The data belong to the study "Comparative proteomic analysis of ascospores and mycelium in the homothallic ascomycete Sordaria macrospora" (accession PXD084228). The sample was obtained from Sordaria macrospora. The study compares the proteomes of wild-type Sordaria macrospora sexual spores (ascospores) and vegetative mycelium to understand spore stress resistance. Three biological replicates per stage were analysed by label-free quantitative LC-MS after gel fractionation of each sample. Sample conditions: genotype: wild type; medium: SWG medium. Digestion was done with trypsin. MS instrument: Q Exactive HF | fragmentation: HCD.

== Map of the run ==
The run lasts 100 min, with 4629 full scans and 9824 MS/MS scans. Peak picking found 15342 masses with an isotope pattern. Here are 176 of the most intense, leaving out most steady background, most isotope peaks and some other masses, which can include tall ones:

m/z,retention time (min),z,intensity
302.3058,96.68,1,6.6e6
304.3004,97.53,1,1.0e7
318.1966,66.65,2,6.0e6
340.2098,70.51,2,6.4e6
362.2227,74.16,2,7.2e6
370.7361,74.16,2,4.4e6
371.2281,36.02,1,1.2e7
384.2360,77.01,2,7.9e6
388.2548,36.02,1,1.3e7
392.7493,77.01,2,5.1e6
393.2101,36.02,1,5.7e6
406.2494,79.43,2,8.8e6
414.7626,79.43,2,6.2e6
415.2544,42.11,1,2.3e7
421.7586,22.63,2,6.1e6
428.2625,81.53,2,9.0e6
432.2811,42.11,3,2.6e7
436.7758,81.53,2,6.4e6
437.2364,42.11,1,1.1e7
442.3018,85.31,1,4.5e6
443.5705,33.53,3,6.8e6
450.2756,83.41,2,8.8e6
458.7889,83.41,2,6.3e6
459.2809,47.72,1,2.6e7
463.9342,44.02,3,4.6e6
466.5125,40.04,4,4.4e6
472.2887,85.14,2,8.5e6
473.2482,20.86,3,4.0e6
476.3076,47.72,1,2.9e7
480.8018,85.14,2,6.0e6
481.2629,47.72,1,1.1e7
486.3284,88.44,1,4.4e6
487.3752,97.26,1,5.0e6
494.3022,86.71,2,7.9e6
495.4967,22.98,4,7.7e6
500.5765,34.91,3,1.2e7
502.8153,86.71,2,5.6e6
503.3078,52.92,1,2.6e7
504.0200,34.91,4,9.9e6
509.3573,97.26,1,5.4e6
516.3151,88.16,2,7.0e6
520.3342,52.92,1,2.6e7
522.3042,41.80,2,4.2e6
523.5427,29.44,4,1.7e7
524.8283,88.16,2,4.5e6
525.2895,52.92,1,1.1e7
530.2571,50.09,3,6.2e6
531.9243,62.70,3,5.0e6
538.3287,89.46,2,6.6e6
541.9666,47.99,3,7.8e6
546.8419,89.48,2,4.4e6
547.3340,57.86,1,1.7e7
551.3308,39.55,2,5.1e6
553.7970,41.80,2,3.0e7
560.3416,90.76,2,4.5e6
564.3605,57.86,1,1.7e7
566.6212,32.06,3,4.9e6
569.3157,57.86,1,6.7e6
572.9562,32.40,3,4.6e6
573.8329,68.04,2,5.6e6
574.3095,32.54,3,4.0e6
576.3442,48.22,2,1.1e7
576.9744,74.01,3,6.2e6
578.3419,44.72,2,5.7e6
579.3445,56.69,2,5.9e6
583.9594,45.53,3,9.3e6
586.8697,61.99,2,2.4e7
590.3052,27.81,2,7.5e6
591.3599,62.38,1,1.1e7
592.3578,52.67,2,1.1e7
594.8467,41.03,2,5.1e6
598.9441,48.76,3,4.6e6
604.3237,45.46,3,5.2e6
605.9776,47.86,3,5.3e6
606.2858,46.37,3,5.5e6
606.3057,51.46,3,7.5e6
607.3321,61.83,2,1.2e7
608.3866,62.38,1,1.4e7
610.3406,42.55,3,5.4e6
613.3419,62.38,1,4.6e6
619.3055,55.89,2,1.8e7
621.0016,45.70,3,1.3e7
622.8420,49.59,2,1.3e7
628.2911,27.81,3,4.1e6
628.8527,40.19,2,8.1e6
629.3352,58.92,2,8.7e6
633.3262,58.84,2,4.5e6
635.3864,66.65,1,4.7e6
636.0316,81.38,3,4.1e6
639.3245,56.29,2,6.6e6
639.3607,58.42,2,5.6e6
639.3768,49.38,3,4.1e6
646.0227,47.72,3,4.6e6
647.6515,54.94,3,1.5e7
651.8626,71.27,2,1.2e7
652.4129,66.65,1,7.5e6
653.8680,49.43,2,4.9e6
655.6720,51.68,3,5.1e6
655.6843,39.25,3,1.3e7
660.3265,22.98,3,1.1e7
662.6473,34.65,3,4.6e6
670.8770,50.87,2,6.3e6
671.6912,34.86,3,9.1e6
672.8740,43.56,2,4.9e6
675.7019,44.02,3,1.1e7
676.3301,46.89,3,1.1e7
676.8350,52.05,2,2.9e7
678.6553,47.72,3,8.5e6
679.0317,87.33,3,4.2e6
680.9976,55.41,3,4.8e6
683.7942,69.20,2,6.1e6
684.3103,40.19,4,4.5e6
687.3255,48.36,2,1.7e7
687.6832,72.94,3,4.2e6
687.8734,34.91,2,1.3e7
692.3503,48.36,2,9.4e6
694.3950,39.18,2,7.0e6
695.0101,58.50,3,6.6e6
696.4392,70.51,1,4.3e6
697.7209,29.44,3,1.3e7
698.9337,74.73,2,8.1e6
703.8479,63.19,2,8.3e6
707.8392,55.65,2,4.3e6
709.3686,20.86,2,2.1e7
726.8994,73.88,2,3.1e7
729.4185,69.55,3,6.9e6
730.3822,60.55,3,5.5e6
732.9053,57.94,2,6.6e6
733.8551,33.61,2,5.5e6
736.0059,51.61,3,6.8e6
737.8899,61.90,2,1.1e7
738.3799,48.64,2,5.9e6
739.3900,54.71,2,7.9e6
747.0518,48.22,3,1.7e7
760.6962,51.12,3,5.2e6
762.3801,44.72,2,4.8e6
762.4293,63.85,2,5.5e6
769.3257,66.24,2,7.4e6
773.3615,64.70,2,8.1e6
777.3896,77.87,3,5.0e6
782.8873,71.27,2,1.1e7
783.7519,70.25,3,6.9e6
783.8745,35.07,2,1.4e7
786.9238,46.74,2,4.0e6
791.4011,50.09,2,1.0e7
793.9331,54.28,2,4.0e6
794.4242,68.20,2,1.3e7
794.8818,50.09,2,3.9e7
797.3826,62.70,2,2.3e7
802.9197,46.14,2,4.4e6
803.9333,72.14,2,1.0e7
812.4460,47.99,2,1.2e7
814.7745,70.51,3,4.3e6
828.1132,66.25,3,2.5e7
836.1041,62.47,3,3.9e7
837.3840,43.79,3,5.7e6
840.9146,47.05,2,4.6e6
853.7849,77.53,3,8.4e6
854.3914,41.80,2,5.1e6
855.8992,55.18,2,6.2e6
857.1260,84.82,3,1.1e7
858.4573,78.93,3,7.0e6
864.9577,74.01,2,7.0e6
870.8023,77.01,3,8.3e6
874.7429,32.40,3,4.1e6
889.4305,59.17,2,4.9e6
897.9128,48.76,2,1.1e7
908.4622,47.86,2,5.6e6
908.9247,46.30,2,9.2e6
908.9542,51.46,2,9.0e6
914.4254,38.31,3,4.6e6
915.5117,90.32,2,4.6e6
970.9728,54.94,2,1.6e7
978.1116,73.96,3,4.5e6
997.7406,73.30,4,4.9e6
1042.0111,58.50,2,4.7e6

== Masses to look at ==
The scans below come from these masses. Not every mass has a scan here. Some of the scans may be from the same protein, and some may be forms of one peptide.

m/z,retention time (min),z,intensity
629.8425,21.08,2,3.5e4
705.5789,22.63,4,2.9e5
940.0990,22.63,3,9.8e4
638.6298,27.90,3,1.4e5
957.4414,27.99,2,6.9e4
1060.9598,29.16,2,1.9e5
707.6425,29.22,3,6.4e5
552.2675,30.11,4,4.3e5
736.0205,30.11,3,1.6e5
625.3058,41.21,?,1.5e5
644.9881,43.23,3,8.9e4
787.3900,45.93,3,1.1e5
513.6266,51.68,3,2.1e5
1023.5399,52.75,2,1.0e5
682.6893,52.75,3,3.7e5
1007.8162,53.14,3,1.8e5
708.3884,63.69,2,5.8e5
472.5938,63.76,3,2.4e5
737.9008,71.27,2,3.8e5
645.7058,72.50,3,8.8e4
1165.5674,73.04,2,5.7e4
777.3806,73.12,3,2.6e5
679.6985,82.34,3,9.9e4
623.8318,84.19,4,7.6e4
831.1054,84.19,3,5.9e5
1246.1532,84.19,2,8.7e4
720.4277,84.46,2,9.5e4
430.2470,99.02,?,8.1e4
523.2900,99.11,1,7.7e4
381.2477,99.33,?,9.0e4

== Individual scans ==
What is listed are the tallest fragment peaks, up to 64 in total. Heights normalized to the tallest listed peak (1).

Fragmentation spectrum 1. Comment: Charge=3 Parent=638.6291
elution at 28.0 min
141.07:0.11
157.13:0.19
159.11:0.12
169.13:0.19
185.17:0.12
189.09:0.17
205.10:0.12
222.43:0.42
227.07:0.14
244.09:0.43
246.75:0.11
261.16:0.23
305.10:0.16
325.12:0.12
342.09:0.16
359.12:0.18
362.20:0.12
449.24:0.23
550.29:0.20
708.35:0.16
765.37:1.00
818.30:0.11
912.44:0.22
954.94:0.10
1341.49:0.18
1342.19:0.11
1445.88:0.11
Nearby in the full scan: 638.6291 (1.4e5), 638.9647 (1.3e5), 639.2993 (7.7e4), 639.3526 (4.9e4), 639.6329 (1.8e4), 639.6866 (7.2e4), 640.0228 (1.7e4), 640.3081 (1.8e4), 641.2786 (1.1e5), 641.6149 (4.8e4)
Rank 1: LADGTSVDQDFGASTSTNK
Conf.: 90%
Other possibilities: none found
Protein: Nucleoporin NUP82 (SMACR_05282, A0A8S8ZLS3)
Assignments: a2 = 157.13 | internal TS = 189.09 | internal FG = 205.10 | internal DQ = 244.09 | y2 = 261.16 | internal DQD = 359.12 | y3 = 362.20 | y4 = 449.24 | y5 = 550.29 | y7 = 708.35 | y8 = 765.37 | y9 = 912.44

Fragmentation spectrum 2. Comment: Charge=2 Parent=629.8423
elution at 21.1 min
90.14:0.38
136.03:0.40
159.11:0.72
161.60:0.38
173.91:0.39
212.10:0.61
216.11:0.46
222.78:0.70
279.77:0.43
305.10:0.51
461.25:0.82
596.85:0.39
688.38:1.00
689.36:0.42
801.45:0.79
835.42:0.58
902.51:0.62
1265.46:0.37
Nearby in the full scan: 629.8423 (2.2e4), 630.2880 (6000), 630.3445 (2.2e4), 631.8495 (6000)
Rank 1: LDQTIQVSAQR
Conf.: 90%
Other possibilities: none found
Protein: ABC transporter domain-containing protein (SMACR_00638, A0A8S8ZE05)
Assignments: y4 = 461.25 | y6 = 688.38 | y7 = 801.45 | y8 = 902.51

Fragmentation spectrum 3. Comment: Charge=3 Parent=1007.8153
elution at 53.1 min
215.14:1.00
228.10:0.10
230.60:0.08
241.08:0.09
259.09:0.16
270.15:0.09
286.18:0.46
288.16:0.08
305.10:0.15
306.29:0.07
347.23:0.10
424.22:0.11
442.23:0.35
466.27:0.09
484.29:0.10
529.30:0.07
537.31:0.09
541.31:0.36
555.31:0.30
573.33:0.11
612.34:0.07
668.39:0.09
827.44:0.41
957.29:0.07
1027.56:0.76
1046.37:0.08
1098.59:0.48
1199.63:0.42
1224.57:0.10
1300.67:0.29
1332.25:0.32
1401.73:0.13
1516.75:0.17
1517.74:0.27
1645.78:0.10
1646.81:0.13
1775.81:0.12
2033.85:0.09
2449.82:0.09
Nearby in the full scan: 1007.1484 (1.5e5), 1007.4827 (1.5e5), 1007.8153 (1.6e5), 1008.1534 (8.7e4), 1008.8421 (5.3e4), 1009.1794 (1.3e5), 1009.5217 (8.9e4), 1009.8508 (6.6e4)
Rank 1: TLASSILGDEEEEEDTTTASINTAGHSLK as its M+2 isotope
Conf.: 99%
Other possibilities: none found
Protein: Nucleoporin NUP82 (SMACR_05282, A0A8S8ZLS3)
Assignments: b2 = 215.14 | internal EE-H2O = 241.08 | internal EE = 259.09 | internal SSI-H2O = 270.15 | b3 = 286.18 | internal SSI = 288.16 | y3 = 347.23 | b5-H2O = 442.23 | y4-H2O = 466.27 | y4 = 484.29 | y5 = 541.31 | b6-H2O = 555.31 | b6 = 573.33 | y6 = 612.34 | b7-H2O = 668.39 | y8 = 827.44 | y10 = 1027.56 | y11 = 1098.59 | y12 = 1199.63 | y13 = 1300.67 | y14 = 1401.73 | y15 = 1516.75 | y16 = 1645.78

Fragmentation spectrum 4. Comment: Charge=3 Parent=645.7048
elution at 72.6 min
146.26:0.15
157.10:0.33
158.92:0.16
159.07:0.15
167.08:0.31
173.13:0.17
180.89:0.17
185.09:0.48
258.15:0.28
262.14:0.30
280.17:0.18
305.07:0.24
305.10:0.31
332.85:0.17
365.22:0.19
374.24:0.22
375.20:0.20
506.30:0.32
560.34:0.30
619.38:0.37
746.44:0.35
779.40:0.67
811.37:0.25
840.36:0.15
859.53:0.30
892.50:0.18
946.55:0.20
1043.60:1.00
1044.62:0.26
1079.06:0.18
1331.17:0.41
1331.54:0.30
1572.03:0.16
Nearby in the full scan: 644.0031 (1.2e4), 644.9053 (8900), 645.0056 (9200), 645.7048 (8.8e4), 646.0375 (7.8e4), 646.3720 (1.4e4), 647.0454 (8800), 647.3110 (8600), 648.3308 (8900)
Rank 1: WSPPPTLIPSLSVSVVQK
Conf.: 90%
Other possibilities: none found
Protein: Nucleoporin NUP82 (SMACR_05282, A0A8S8ZLS3)
Assignments: y2-NH3 = 258.15 | y3 = 374.24 | internal PPPTL = 506.30 | y5 = 560.34 | internal PPPTLI = 619.38 | y7 = 746.44 | b7 = 779.40 | y8 = 859.53 | b8 = 892.50 | y9 = 946.55 | y10 = 1043.60

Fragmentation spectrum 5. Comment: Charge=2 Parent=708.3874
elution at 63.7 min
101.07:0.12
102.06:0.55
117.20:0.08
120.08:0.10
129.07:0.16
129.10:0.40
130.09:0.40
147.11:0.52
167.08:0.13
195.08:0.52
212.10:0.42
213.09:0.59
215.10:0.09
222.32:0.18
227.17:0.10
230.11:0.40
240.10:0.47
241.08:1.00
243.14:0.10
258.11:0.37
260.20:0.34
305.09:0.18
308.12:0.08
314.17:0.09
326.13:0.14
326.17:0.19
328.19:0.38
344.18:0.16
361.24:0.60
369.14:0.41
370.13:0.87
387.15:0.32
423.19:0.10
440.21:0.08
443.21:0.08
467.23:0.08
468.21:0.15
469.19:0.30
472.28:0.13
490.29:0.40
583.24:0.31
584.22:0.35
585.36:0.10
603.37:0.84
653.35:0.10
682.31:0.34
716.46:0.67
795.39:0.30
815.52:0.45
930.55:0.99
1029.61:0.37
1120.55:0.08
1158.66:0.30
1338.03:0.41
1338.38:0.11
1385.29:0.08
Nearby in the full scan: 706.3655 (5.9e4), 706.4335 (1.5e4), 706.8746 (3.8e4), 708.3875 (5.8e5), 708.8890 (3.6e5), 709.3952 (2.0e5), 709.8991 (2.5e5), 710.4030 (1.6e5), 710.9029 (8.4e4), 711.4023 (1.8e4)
Rank 1: QEEVDVILETLK
Conf.: 99%
Other possibilities: none found
Protein: 26S proteasome regulatory subunit RPN1 (SMACR_04798, A0A8S9A7L0)
Assignments: a1 = 101.07 | Imm-E = 102.06 | y1-H2O = 129.10 | y1-NH3 = 130.09 | y1 = 147.11 | internal VD = 215.10 | internal IL = 227.17 | a2 = 230.11 | b2-H2O = 240.10 | b2-NH3 = 241.08 | internal LE = 243.14 | b2 = 258.11 | y2 = 260.20 | internal VDV = 314.17 | internal LET-H2O = 326.17 | internal DVI = 328.19 | internal LET = 344.18 | y3 = 361.24 | b3-H2O = 369.14 | b3-NH3 = 370.13 | b3 = 387.15 | b4-H2O = 468.21 | b4-NH3 = 469.19 | y4-H2O = 472.28 | y4 = 490.29 | b5-H2O = 583.24 | b5-NH3 = 584.22 | y5-H2O = 585.36 | y5 = 603.37 | b6-H2O = 682.31 | y6 = 716.46 | b7-H2O = 795.39 | y7 = 815.52 | y8 = 930.55 | y9 = 1029.61 | y10 = 1158.66

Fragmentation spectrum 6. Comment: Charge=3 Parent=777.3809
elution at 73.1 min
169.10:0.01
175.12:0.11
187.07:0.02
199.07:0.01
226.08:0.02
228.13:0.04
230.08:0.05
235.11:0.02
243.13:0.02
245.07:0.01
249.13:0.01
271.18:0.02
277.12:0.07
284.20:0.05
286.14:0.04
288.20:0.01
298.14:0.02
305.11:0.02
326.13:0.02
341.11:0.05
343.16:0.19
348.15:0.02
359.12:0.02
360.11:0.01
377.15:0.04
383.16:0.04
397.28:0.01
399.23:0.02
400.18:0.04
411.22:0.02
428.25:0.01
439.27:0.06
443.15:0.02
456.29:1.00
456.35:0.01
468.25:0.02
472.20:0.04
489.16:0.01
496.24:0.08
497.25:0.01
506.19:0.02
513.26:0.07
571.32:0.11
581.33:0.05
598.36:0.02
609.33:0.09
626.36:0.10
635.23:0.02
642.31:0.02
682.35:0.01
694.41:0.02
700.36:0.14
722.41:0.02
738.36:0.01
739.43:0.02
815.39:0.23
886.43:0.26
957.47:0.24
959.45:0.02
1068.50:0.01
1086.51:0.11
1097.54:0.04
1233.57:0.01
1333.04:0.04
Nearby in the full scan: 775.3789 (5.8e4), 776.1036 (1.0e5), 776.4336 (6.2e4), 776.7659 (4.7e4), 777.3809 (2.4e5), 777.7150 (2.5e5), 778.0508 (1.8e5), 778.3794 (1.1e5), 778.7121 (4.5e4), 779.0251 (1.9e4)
Rank 1: LNDLGLIENDFEAADEDPALR
Conf.: 98%
Other possibilities: none found
Protein: 26S proteasome regulatory subunit RPN1 (SMACR_04798, A0A8S9A7L0)
Assignments: internal PA = 169.10 | y1 = 175.12 | internal AD = 187.07 | b2 = 228.13 | internal ND = 230.08 | internal IE = 243.13 | internal DE = 245.07 | internal FE-CO = 249.13 | y2-NH3 = 271.18 | internal FE = 277.12 | internal LGL = 284.20 | internal DLG = 286.14 | y2 = 288.20 | b3-NH3 = 326.13 | internal END-H2O = 341.11 | b3 = 343.16 | internal FEA = 348.15 | internal END = 359.12 | internal DED = 360.11 | internal NDF = 377.15 | internal DLGL = 399.23 | internal NDLG = 400.18 | y4-NH3 = 439.27 | y4 = 456.29 | internal IEND = 472.20 | b5-NH3 = 496.24 | internal ENDF = 506.19 | b5 = 513.26 | y5 = 571.32 | a6 = 598.36 | b6-NH3 = 609.33 | b6 = 626.36 | y6-H2O = 682.35 | y6 = 700.36 | b7-NH3 = 722.41 | b7 = 739.43 | y7 = 815.39 | y8 = 886.43 | y9 = 957.47 | y10-H2O = 1068.50 | y10 = 1086.51 | b10 = 1097.54 | y11 = 1233.57

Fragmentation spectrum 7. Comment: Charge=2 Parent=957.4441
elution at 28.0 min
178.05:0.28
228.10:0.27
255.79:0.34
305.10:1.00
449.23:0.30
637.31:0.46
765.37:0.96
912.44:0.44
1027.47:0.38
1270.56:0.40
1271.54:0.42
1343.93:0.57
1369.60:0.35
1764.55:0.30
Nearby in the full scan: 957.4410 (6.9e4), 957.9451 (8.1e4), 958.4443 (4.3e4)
The same neutral mass as scan 1, in a different charge state and at about the same time. Shared peaks include that scan's y4, y8 and y9.
Rank 1: LADGTSVDQDFGASTSTNK
Conf.: 90%
Other possibilities: none found
Protein: Nucleoporin NUP82 (SMACR_05282, A0A8S8ZLS3)
Assignments: y4 = 449.23 | y6 = 637.31 | y8 = 765.37 | y9 = 912.44 | y10 = 1027.47 | y12 = 1270.56 | y13 = 1369.60

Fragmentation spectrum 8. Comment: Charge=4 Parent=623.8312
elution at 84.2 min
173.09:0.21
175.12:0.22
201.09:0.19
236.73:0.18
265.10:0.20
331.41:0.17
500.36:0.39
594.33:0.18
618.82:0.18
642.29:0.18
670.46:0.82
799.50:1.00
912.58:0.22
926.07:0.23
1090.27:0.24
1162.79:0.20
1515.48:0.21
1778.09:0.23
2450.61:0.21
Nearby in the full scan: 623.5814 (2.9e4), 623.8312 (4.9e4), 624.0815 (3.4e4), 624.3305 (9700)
Rank 1: AELEDDQYISLSNTLEGLVILR as its M+1 isotope
Conf.: 85%
Other possibilities: other 15%
Protein: 26S proteasome regulatory subunit RPN1 (SMACR_04798, A0A8S9A7L0)
Assignments: a2 = 173.09 | y1 = 175.12 | b2 = 201.09 | y4 = 500.36 | y6 = 670.46 | y7 = 799.50 | y8 = 912.58

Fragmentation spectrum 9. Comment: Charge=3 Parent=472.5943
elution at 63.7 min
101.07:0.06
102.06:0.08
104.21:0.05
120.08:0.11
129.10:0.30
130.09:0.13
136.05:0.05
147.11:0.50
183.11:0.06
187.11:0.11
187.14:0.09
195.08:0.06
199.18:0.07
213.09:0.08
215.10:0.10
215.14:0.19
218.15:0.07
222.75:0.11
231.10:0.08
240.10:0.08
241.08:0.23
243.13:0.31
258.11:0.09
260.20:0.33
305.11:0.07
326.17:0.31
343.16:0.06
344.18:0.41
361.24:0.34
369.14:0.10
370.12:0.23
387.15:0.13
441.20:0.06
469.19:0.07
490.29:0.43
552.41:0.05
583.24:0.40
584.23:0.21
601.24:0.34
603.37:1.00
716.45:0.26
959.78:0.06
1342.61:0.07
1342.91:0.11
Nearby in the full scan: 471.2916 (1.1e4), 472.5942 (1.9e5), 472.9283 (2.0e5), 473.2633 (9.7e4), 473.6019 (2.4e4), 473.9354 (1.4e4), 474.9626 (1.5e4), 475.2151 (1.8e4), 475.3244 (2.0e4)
Same neutral mass as scan 5, in a different charge state and at about the same time. Recurring here: scan 5's b2, b3, y1, y2, y3, y4, y5 and y6.
Rank 1: QEEVDVILETLK
Conf.: 99%
Other possibilities: none found
Protein: 26S proteasome regulatory subunit RPN1 (SMACR_04798, A0A8S9A7L0)
Assignments: a1 = 101.07 | Imm-E = 102.06 | y1-H2O = 129.10 | y1-NH3 = 130.09 | y1 = 147.11 | internal VD-CO = 187.11 | internal TL-CO = 187.14 | internal ET-H2O = 213.09 | internal VD = 215.10 | internal TL = 215.14 | internal ET = 231.10 | b2-H2O = 240.10 | b2-NH3 = 241.08 | internal LE = 243.13 | b2 = 258.11 | y2 = 260.20 | internal LET-H2O = 326.17 | internal LET = 344.18 | y3 = 361.24 | b3-H2O = 369.14 | b3-NH3 = 370.12 | b3 = 387.15 | b4-NH3 = 469.19 | y4 = 490.29 | b5-H2O = 583.24 | b5-NH3 = 584.23 | b5 = 601.24 | y5 = 603.37 | y6 = 716.45

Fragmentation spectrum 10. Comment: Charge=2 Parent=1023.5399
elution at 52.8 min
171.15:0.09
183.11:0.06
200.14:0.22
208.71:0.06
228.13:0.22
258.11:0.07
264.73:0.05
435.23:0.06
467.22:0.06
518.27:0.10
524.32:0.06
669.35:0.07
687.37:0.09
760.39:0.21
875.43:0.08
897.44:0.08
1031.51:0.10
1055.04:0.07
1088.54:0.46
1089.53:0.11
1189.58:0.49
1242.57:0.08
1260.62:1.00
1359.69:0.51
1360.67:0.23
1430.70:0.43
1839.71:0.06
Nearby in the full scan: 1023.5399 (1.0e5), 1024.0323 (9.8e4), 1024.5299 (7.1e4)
Rank 1: NISSTLAVATGGVDLESANAR
Conf.: 90%
Other possibilities: none found
Protein: ABC transporter domain-containing protein (SMACR_00638, A0A8S8ZE05)
Assignments: a2 = 200.14 | b2 = 228.13 | y5 = 518.27 | b7-H2O = 669.35 | b7 = 687.37 | y7 = 760.39 | y8 = 875.43 | y10 = 1031.51 | y11 = 1088.54 | y12 = 1189.58 | y13 = 1260.62 | y14 = 1359.69

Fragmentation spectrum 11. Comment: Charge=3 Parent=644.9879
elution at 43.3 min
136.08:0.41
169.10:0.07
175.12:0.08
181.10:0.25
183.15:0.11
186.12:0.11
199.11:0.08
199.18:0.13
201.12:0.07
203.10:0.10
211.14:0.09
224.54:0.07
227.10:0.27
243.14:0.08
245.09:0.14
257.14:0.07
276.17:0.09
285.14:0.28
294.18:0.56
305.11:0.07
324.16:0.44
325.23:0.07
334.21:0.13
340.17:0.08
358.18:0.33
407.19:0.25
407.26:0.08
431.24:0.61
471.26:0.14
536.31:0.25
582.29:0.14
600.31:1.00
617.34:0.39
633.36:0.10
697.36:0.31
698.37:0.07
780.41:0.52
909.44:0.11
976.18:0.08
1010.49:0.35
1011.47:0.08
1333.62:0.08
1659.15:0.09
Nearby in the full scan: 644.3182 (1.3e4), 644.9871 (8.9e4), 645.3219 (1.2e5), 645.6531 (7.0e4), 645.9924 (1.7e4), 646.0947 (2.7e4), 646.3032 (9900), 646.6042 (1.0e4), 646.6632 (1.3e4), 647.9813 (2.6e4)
Rank 1: M(ox)PILEPPETEYSVHFK
Conf.: 99%
Other possibilities: none found
Protein: ABC transporter domain-containing protein (SMACR_00638, A0A8S8ZE05)
Assignments: Imm-Y = 136.08 | b2-CH4SO = 181.10 | internal PI-CO = 183.15 | internal EP-CO = 199.11 | internal PI = 211.14 | internal EP = 227.10 | internal LE = 243.14 | b2 = 245.09 | internal HF-CO = 257.14 | y2-H2O = 276.17 | internal HF = 285.14 | y2 = 294.18 | b3-H2O = 340.17 | b3 = 358.18 | b4-CH4SO = 407.26 | y3 = 431.24 | b4 = 471.26 | b5-CH4SO = 536.31 | b5-H2O = 582.29 | b5 = 600.31 | y5 = 617.34 | b6-CH4SO = 633.36 | b6 = 697.36 | y6 = 780.41 | y7 = 909.44 | y8 = 1010.49 | y11 = 1333.62

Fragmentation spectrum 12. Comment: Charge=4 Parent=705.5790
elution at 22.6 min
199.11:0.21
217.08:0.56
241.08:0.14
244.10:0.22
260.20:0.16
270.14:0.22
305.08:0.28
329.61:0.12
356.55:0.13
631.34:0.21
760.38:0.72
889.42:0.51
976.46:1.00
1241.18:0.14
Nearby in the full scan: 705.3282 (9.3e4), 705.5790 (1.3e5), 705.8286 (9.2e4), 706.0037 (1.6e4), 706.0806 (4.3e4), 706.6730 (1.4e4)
Rank 1: TPAN(deam)GKKEEDQNASEELSEEDQQLK as its M+1 isotope
Conf.: 65%
Other possibilities: TPANGKKEEDQN(deam)ASEELSEEDQQLK as its M+1 isotope 15%; other 20%
Protein: 26S proteasome regulatory subunit RPN1 (SMACR_04798, A0A8S9A7L0), if the peptide is right
Assignments, taking the likeliest candidate: b2 = 199.11 | internal SE = 217.08 | y2 = 260.20 | b3 = 270.14 | y5 = 631.34 | y6 = 760.38 | y7 = 889.42 | y8 = 976.46

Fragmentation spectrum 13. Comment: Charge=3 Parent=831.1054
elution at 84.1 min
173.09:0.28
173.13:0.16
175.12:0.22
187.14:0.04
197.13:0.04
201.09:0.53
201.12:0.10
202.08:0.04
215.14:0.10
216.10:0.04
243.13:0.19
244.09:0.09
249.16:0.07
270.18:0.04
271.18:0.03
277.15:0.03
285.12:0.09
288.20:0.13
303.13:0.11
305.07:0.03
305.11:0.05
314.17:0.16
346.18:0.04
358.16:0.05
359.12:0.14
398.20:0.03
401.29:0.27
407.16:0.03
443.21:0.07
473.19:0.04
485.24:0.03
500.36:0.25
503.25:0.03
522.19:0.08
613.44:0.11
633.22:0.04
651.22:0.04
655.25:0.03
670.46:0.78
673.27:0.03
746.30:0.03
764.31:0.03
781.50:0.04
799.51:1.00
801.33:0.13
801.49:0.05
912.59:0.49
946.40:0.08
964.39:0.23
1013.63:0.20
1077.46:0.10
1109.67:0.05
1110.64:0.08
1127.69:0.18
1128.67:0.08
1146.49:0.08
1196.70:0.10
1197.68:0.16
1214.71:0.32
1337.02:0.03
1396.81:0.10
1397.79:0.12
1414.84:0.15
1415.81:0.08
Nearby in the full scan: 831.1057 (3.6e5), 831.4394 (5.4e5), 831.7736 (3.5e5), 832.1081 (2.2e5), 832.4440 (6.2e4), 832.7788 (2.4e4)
Rank 1: AELEDDQYISLSNTLEGLVILR
Conf.: 99%
Other possibilities: none found
Protein: 26S proteasome regulatory subunit RPN1 (SMACR_04798, A0A8S9A7L0)
Assignments: a2 = 173.09 | internal IS-CO = 173.13 | y1 = 175.12 | internal TL-CO = 187.14 | internal TL-H2O = 197.13 | b2 = 201.09 | internal IS = 201.12 | internal SN = 202.08 | internal TL = 215.14 | internal NT = 216.10 | internal EL = 243.13 | internal DQ = 244.09 | internal YI-CO = 249.16 | internal GLV = 270.18 | y2-NH3 = 271.18 | internal YI = 277.15 | internal SNT-H2O = 285.12 | y2 = 288.20 | internal SNT = 303.13 | b3 = 314.17 | internal LED = 358.16 | internal DDQ = 359.12 | y3 = 401.29 | internal DQY = 407.16 | b4 = 443.21 | internal LEDD = 473.19 | y4 = 500.36 | internal DDQY = 522.19 | y5 = 613.44 | b6-H2O = 655.25 | y6 = 670.46 | b6 = 673.27 | y7-H2O = 781.50 | y7 = 799.51 | b7 = 801.33 | y8 = 912.59 | b8 = 964.39 | y9 = 1013.63 | y10-H2O = 1109.67 | y10 = 1127.69 | b10-H2O = 1146.49 | y11-H2O = 1196.70 | y11-NH3 = 1197.68 | y11 = 1214.71 | y13-H2O = 1396.81 | y13-NH3 = 1397.79

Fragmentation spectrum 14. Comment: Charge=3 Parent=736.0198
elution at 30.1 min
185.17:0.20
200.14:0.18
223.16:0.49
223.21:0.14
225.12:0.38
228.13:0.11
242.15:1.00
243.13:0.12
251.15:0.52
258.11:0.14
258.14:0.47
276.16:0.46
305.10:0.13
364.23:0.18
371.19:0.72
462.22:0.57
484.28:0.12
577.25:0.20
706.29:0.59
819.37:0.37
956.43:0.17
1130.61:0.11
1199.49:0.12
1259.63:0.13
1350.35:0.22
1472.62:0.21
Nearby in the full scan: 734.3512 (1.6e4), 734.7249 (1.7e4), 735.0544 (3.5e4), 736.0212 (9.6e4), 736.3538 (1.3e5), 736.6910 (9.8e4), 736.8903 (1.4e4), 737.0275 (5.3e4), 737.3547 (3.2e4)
Rank 1: IQELLHIC(cam)NEHIEDGEEK
Conf.: 99%
Other possibilities: none found
Protein: 26S proteasome regulatory subunit RPN1 (SMACR_04798, A0A8S9A7L0)
Assignments: internal LH-CO = 223.16 | b2-NH3 = 225.12 | b2 = 242.15 | internal EL = 243.13 | internal LH = 251.15 | y2-H2O = 258.14 | y2 = 276.16 | internal LLH = 364.23 | b3 = 371.19 | y4 = 462.22 | b4 = 484.28 | y5 = 577.25 | y6 = 706.29 | y7 = 819.37 | y8 = 956.43 | y12 = 1472.62

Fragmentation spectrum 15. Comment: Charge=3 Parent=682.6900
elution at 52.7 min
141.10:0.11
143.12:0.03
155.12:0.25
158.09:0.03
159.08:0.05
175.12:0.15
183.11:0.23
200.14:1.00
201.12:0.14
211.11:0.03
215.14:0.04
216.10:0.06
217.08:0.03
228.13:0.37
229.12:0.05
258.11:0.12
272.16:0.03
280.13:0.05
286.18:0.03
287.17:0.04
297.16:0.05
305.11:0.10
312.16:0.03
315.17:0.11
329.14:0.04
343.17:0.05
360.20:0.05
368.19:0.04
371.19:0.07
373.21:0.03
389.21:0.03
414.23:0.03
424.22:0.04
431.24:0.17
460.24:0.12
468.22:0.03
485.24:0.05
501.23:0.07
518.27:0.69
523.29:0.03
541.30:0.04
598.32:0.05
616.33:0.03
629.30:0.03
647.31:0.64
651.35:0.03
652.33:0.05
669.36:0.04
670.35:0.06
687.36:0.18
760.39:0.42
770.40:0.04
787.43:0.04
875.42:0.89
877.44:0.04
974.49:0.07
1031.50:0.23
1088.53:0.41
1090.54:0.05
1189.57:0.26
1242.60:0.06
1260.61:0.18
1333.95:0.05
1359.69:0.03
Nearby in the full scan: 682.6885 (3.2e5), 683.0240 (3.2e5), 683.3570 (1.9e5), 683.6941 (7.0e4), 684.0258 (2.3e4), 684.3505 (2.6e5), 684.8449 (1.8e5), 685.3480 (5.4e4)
Same neutral mass as scan 10, in a different charge state and at about the same time. The peaks in common include scan 10's y5, y7, y8, y10, y11, y12, y13 and y14.
Rank 1: NISSTLAVATGGVDLESANAR
Conf.: 99%
Other possibilities: none found
Protein: ABC transporter domain-containing protein (SMACR_00638, A0A8S8ZE05)
Assignments: y1-NH3 = 158.09 | internal TG = 159.08 | y1 = 175.12 | internal IS-H2O = 183.11 | a2 = 200.14 | internal IS = 201.12 | b2-NH3 = 211.11 | internal TL = 215.14 | internal TGG = 216.10 | internal ES = 217.08 | b2 = 228.13 | internal DL = 229.12 | internal TLA = 286.18 | a3 = 287.17 | b3-H2O = 297.16 | b3 = 315.17 | internal GGVD = 329.14 | y3-NH3 = 343.17 | y3 = 360.20 | internal STLA = 373.21 | y4 = 431.24 | b5-H2O = 485.24 | y5 = 518.27 | b6-H2O = 598.32 | b6 = 616.33 | y6-H2O = 629.30 | y6 = 647.31 | b7-H2O = 669.36 | b7-NH3 = 670.35 | b7 = 687.36 | y7 = 760.39 | y8 = 875.42 | y9 = 974.49 | y10 = 1031.50 | y11 = 1088.53 | y12 = 1189.57 | y13-H2O = 1242.60 | y13 = 1260.61 | y14 = 1359.69

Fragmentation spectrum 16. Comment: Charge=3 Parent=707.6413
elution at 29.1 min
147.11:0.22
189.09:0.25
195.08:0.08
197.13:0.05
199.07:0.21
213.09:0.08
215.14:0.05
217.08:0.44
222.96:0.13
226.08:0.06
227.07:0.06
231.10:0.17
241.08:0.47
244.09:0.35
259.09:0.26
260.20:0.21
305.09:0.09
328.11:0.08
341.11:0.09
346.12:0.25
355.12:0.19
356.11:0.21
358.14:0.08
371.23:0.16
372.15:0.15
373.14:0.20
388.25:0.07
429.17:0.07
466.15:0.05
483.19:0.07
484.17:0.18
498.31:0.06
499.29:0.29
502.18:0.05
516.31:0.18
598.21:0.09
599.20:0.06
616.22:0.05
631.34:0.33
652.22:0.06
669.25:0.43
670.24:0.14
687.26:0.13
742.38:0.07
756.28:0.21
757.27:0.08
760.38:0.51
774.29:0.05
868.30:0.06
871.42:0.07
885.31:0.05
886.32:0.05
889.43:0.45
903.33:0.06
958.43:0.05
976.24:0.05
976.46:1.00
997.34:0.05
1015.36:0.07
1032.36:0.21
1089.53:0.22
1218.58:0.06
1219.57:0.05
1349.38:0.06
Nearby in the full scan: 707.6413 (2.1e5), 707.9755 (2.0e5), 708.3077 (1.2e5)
Rank 1: EEDQNASEELSEEDQQLK
Conf.: 99%
Other possibilities: none found
Protein: 26S proteasome regulatory subunit RPN1 (SMACR_04798, A0A8S9A7L0)
Assignments: y1 = 147.11 | internal SE-CO = 189.09 | internal SE-H2O = 199.07 | internal SE = 217.08 | a2 = 231.10 | b2-H2O = 241.08 | internal DQ = 244.09 | b2 = 259.09 | y2 = 260.20 | a3 = 346.12 | internal EDQ-H2O = 355.12 | b3-H2O = 356.11 | internal DQN = 358.14 | y3-NH3 = 371.23 | internal DQQ = 372.15 | internal EDQ = 373.14 | y3 = 388.25 | internal DQNA = 429.17 | b4-H2O = 484.17 | y4-H2O = 498.31 | y4-NH3 = 499.29 | b4 = 502.18 | y4 = 516.31 | b5-H2O = 598.21 | b5-NH3 = 599.20 | b5 = 616.22 | y5 = 631.34 | b6-H2O = 669.25 | b6-NH3 = 670.24 | b6 = 687.26 | y6-H2O = 742.38 | b7-H2O = 756.28 | b7-NH3 = 757.27 | y6 = 760.38 | b7 = 774.29 | y7-H2O = 871.42 | b8-H2O = 885.31 | b8-H2O isotope = 886.32 | y7 = 889.43 | b8 = 903.33 | y8 = 976.46 | b9 = 1032.36 | y9 = 1089.53 | y10 = 1218.58

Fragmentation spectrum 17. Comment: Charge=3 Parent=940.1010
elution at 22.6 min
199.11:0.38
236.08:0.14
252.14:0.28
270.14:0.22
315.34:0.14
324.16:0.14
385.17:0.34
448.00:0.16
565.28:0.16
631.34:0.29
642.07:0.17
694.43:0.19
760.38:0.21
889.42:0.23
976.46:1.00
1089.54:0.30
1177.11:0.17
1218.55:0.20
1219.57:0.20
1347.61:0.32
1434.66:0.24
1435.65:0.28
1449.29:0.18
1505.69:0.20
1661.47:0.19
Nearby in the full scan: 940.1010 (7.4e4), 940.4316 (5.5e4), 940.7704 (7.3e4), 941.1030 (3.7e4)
Relative to scan 16, this peptide measures about 697.38 Da heavier. The peaks in common include scan 16's y5, y6, y7, y8 and y9.
Rank 1: TPAN(deam)GKKEEDQNASEELSEEDQQLK
Conf.: 80%
Other possibilities: TPANGKKEEDQN(deam)ASEELSEEDQQLK 5%; other 15%
Protein: 26S proteasome regulatory subunit RPN1 (SMACR_04798, A0A8S9A7L0)
Assignments, taking the likeliest candidate: b2 = 199.11 | b3-H2O = 252.14 | b3 = 270.14 | b4 = 385.17 | y5 = 631.34 | y6 = 760.38 | y7 = 889.42 | y8 = 976.46 | y9 = 1089.54 | y11 = 1347.61 | y12 = 1434.66 | y13 = 1505.69

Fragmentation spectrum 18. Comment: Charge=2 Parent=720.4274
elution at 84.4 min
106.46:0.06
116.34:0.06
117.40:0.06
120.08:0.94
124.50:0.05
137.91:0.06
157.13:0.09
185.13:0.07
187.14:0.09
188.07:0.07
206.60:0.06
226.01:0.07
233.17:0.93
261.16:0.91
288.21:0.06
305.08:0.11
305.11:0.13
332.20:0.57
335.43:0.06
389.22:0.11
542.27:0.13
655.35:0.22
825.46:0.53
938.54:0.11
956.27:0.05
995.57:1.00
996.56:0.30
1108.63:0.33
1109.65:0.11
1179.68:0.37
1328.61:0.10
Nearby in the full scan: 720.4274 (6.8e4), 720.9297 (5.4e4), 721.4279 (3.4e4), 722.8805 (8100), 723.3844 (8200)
Rank 1: FLALGLGLLYFGR
Conf.: 99%
Other possibilities: none found
Protein: 26S proteasome regulatory subunit RPN1 (SMACR_04798, A0A8S9A7L0)
Assignments: Imm-F = 120.08 | internal LA-CO = 157.13 | internal LA = 185.13 | a2 = 233.17 | b2 = 261.16 | b3 = 332.20 | y4 = 542.27 | y5 = 655.35 | y7 = 825.46 | y8 = 938.54 | y9 = 995.57 | y10 = 1108.63 | y11 = 1179.68

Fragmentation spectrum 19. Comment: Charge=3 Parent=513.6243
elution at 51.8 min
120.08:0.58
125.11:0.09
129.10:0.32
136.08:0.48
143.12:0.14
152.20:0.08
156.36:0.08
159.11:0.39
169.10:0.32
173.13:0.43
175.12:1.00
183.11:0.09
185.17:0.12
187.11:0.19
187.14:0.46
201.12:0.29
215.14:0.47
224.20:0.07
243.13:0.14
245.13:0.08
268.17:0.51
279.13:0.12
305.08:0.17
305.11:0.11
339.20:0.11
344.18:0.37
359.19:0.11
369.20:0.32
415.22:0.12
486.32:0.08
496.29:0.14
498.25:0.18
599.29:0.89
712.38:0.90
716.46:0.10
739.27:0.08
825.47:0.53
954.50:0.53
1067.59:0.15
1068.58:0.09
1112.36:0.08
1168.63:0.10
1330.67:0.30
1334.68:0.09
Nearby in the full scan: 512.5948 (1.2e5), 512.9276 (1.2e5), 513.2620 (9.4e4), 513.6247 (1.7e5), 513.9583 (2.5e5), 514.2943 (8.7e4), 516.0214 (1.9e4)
Rank 1: LSVATLEILTEGHR
Conf.: 99%
Other possibilities: none found
Protein: Nucleoporin NUP82 (SMACR_05282, A0A8S8ZLS3)
Assignments: internal SV-CO = 159.11 | internal SV-H2O = 169.10 | a2 = 173.13 | y1 = 175.12 | b2-H2O = 183.11 | internal SV = 187.11 | internal TL-CO = 187.14 | b2 = 201.12 | internal TL = 215.14 | internal LE = 243.13 | internal TLE = 344.18 | internal SVAT = 359.19 | y3 = 369.20 | internal ATLE = 415.22 | y4 = 498.25 | y5 = 599.29 | y6 = 712.38 | y7 = 825.47 | y8 = 954.50 | y9 = 1067.59 | y10 = 1168.63

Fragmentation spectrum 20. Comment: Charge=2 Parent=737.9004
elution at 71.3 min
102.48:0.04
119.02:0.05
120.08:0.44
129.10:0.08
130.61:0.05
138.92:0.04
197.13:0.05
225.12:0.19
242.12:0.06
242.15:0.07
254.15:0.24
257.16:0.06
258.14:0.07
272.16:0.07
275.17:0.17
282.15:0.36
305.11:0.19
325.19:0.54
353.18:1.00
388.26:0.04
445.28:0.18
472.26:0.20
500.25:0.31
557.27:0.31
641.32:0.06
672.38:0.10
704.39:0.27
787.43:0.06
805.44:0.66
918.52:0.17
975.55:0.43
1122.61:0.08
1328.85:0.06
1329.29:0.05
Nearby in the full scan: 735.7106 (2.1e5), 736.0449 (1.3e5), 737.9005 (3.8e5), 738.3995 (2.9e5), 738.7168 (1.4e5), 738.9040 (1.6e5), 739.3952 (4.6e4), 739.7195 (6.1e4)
Rank 1: (pyro)-QLGAFGITGTTGLQK
Conf.: 99%
Other possibilities: none found
Protein: ABC transporter domain-containing protein (SMACR_00638, A0A8S8ZE05)
Assignments: Imm-F = 120.08 | y1-H2O = 129.10 | a2 = 197.13 | b2 = 225.12 | internal LQ = 242.15 | a3 = 254.15 | y2-H2O = 257.16 | y2-NH3 = 258.14 | internal GIT = 272.16 | y2 = 275.17 | b3 = 282.15 | a4 = 325.19 | b4 = 353.18 | y4 = 445.28 | a5 = 472.26 | b5 = 500.25 | b6 = 557.27 | y7 = 704.39 | y8-H2O = 787.43 | y8 = 805.44 | y9 = 918.52 | y10 = 975.55 | y11 = 1122.61

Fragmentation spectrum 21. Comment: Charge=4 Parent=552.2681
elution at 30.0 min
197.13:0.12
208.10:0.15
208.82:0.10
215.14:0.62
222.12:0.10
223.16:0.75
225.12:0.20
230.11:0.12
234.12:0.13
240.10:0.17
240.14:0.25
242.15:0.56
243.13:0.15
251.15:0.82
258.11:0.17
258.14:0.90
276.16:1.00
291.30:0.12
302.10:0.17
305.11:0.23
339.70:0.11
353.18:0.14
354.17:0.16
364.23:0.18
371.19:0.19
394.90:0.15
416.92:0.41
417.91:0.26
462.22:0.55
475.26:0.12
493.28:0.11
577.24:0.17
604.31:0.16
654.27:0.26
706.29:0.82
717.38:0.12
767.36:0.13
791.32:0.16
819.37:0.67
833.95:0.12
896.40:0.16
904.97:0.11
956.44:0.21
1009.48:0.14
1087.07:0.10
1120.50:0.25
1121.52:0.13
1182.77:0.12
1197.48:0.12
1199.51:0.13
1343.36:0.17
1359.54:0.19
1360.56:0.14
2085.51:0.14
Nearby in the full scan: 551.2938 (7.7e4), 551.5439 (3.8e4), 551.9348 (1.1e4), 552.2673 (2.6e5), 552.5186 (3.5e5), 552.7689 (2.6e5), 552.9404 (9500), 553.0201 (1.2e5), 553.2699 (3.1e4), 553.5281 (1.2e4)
The same neutral mass as scan 14, at another charge and at about the same time. Shared peaks include scan 14's b2, b3, y2, y4, y5, y6, y7 and y8.
Rank 1: IQELLHIC(cam)NEHIEDGEEK
Conf.: 99%
Other possibilities: none found
Protein: 26S proteasome regulatory subunit RPN1 (SMACR_04798, A0A8S9A7L0)
Assignments: internal EL-CO = 215.14 | internal LH-CO = 223.16 | b2-NH3 = 225.12 | b2 = 242.15 | internal EL = 243.13 | internal LH = 251.15 | y2-H2O = 258.14 | y2 = 276.16 | internal EDG = 302.10 | b3-H2O = 353.18 | b3-NH3 = 354.17 | internal LLH = 364.23 | b3 = 371.19 | y4 = 462.22 | internal ELLH = 493.28 | y5 = 577.24 | y6 = 706.29 | b6-NH3 = 717.38 | y7 = 819.37 | y8 = 956.44 | y10 = 1199.51 | y11 = 1359.54

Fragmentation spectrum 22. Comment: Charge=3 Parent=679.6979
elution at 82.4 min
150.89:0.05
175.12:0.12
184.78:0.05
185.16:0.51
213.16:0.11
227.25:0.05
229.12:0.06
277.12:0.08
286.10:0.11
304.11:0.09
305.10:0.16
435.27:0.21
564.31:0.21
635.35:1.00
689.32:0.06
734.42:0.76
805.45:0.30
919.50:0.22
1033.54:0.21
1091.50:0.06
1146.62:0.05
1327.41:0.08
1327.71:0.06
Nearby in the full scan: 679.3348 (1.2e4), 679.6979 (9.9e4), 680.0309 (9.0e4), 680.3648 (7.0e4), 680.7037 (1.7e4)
Rank 1: LVSSEVFELNNAVAELFR
Conf.: 99%
Other possibilities: none found
Protein: Nucleoporin NUP82 (SMACR_05282, A0A8S8ZLS3)
Assignments: y1 = 175.12 | a2 = 185.16 | b2 = 213.16 | internal EV = 229.12 | internal FE = 277.12 | internal SSE-H2O = 286.10 | internal SSE = 304.11 | y3 = 435.27 | y4 = 564.31 | y5 = 635.35 | y6 = 734.42 | y7 = 805.45 | y8 = 919.50 | y9 = 1033.54 | y10 = 1146.62

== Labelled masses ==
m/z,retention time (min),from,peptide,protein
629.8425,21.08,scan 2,LDQTIQVSAQR,ABC transporter domain-containing protein (A0A8S8ZE05)
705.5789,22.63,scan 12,TPAN(deam)GKKEEDQNASEELSEEDQQLK as its M+1 isotope (uncertain),"26S proteasome regulatory subunit RPN1 (A0A8S9A7L0), if the peptide is right"
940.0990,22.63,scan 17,TPAN(deam)GKKEEDQNASEELSEEDQQLK (uncertain),26S proteasome regulatory subunit RPN1 (A0A8S9A7L0)
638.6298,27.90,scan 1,LADGTSVDQDFGASTSTNK,Nucleoporin NUP82 (A0A8S8ZLS3)
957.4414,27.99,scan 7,LADGTSVDQDFGASTSTNK,Nucleoporin NUP82 (A0A8S8ZLS3)
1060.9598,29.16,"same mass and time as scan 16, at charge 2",EEDQNASEELSEEDQQLK,26S proteasome regulatory subunit RPN1 (A0A8S9A7L0)
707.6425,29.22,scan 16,EEDQNASEELSEEDQQLK,26S proteasome regulatory subunit RPN1 (A0A8S9A7L0)
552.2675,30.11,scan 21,IQELLHIC(cam)NEHIEDGEEK,26S proteasome regulatory subunit RPN1 (A0A8S9A7L0)
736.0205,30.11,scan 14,IQELLHIC(cam)NEHIEDGEEK,26S proteasome regulatory subunit RPN1 (A0A8S9A7L0)
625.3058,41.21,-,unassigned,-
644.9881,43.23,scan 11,M(ox)PILEPPETEYSVHFK,ABC transporter domain-containing protein (A0A8S8ZE05)
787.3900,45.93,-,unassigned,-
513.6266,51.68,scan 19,LSVATLEILTEGHR,Nucleoporin NUP82 (A0A8S8ZLS3)
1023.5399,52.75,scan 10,NISSTLAVATGGVDLESANAR,ABC transporter domain-containing protein (A0A8S8ZE05)
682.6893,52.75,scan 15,NISSTLAVATGGVDLESANAR,ABC transporter domain-containing protein (A0A8S8ZE05)
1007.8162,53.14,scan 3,TLASSILGDEEEEEDTTTASINTAGHSLK as its M+2 isotope,Nucleoporin NUP82 (A0A8S8ZLS3)
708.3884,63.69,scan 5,QEEVDVILETLK,26S proteasome regulatory subunit RPN1 (A0A8S9A7L0)
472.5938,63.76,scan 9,QEEVDVILETLK,26S proteasome regulatory subunit RPN1 (A0A8S9A7L0)
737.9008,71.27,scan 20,(pyro)-QLGAFGITGTTGLQK,ABC transporter domain-containing protein (A0A8S8ZE05)
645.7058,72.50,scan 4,WSPPPTLIPSLSVSVVQK,Nucleoporin NUP82 (A0A8S8ZLS3)
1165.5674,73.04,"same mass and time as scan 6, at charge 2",LNDLGLIENDFEAADEDPALR,26S proteasome regulatory subunit RPN1 (A0A8S9A7L0)
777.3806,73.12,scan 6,LNDLGLIENDFEAADEDPALR,26S proteasome regulatory subunit RPN1 (A0A8S9A7L0)
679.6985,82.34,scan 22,LVSSEVFELNNAVAELFR,Nucleoporin NUP82 (A0A8S8ZLS3)
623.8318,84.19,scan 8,AELEDDQYISLSNTLEGLVILR as its M+1 isotope,26S proteasome regulatory subunit RPN1 (A0A8S9A7L0)
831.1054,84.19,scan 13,AELEDDQYISLSNTLEGLVILR,26S proteasome regulatory subunit RPN1 (A0A8S9A7L0)
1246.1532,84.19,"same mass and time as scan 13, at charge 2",AELEDDQYISLSNTLEGLVILR,26S proteasome regulatory subunit RPN1 (A0A8S9A7L0)
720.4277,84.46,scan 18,FLALGLGLLYFGR,26S proteasome regulatory subunit RPN1 (A0A8S9A7L0)
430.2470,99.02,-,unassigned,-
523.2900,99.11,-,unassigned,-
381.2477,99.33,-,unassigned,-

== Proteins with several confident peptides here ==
- Scans 1, 3, 4, 7, 19 and 22: 5 peptides of Nucleoporin NUP82 (SMACR_05282, A0A8S8ZLS3). These scans cover residues 232-250, 299-316, 666-697 and 789-817 of its 890 residues.
- Scans 2, 10, 11, 15 and 20: 4 peptides of ABC transporter domain-containing protein (SMACR_00638, A0A8S8ZE05). These scans cover residues 97-128, 502-517 and 630-644 of its 749 residues.
- Scans 5, 6, 8, 9, 13, 14, 16, 17, 18 and 21: 7 peptides of 26S proteasome regulatory subunit RPN1 (SMACR_04798, A0A8S9A7L0). These scans cover residues 32-56, 276-296, 566-590, 618-635 and 872-893 of its 902 residues. Scan 12 may belong here too.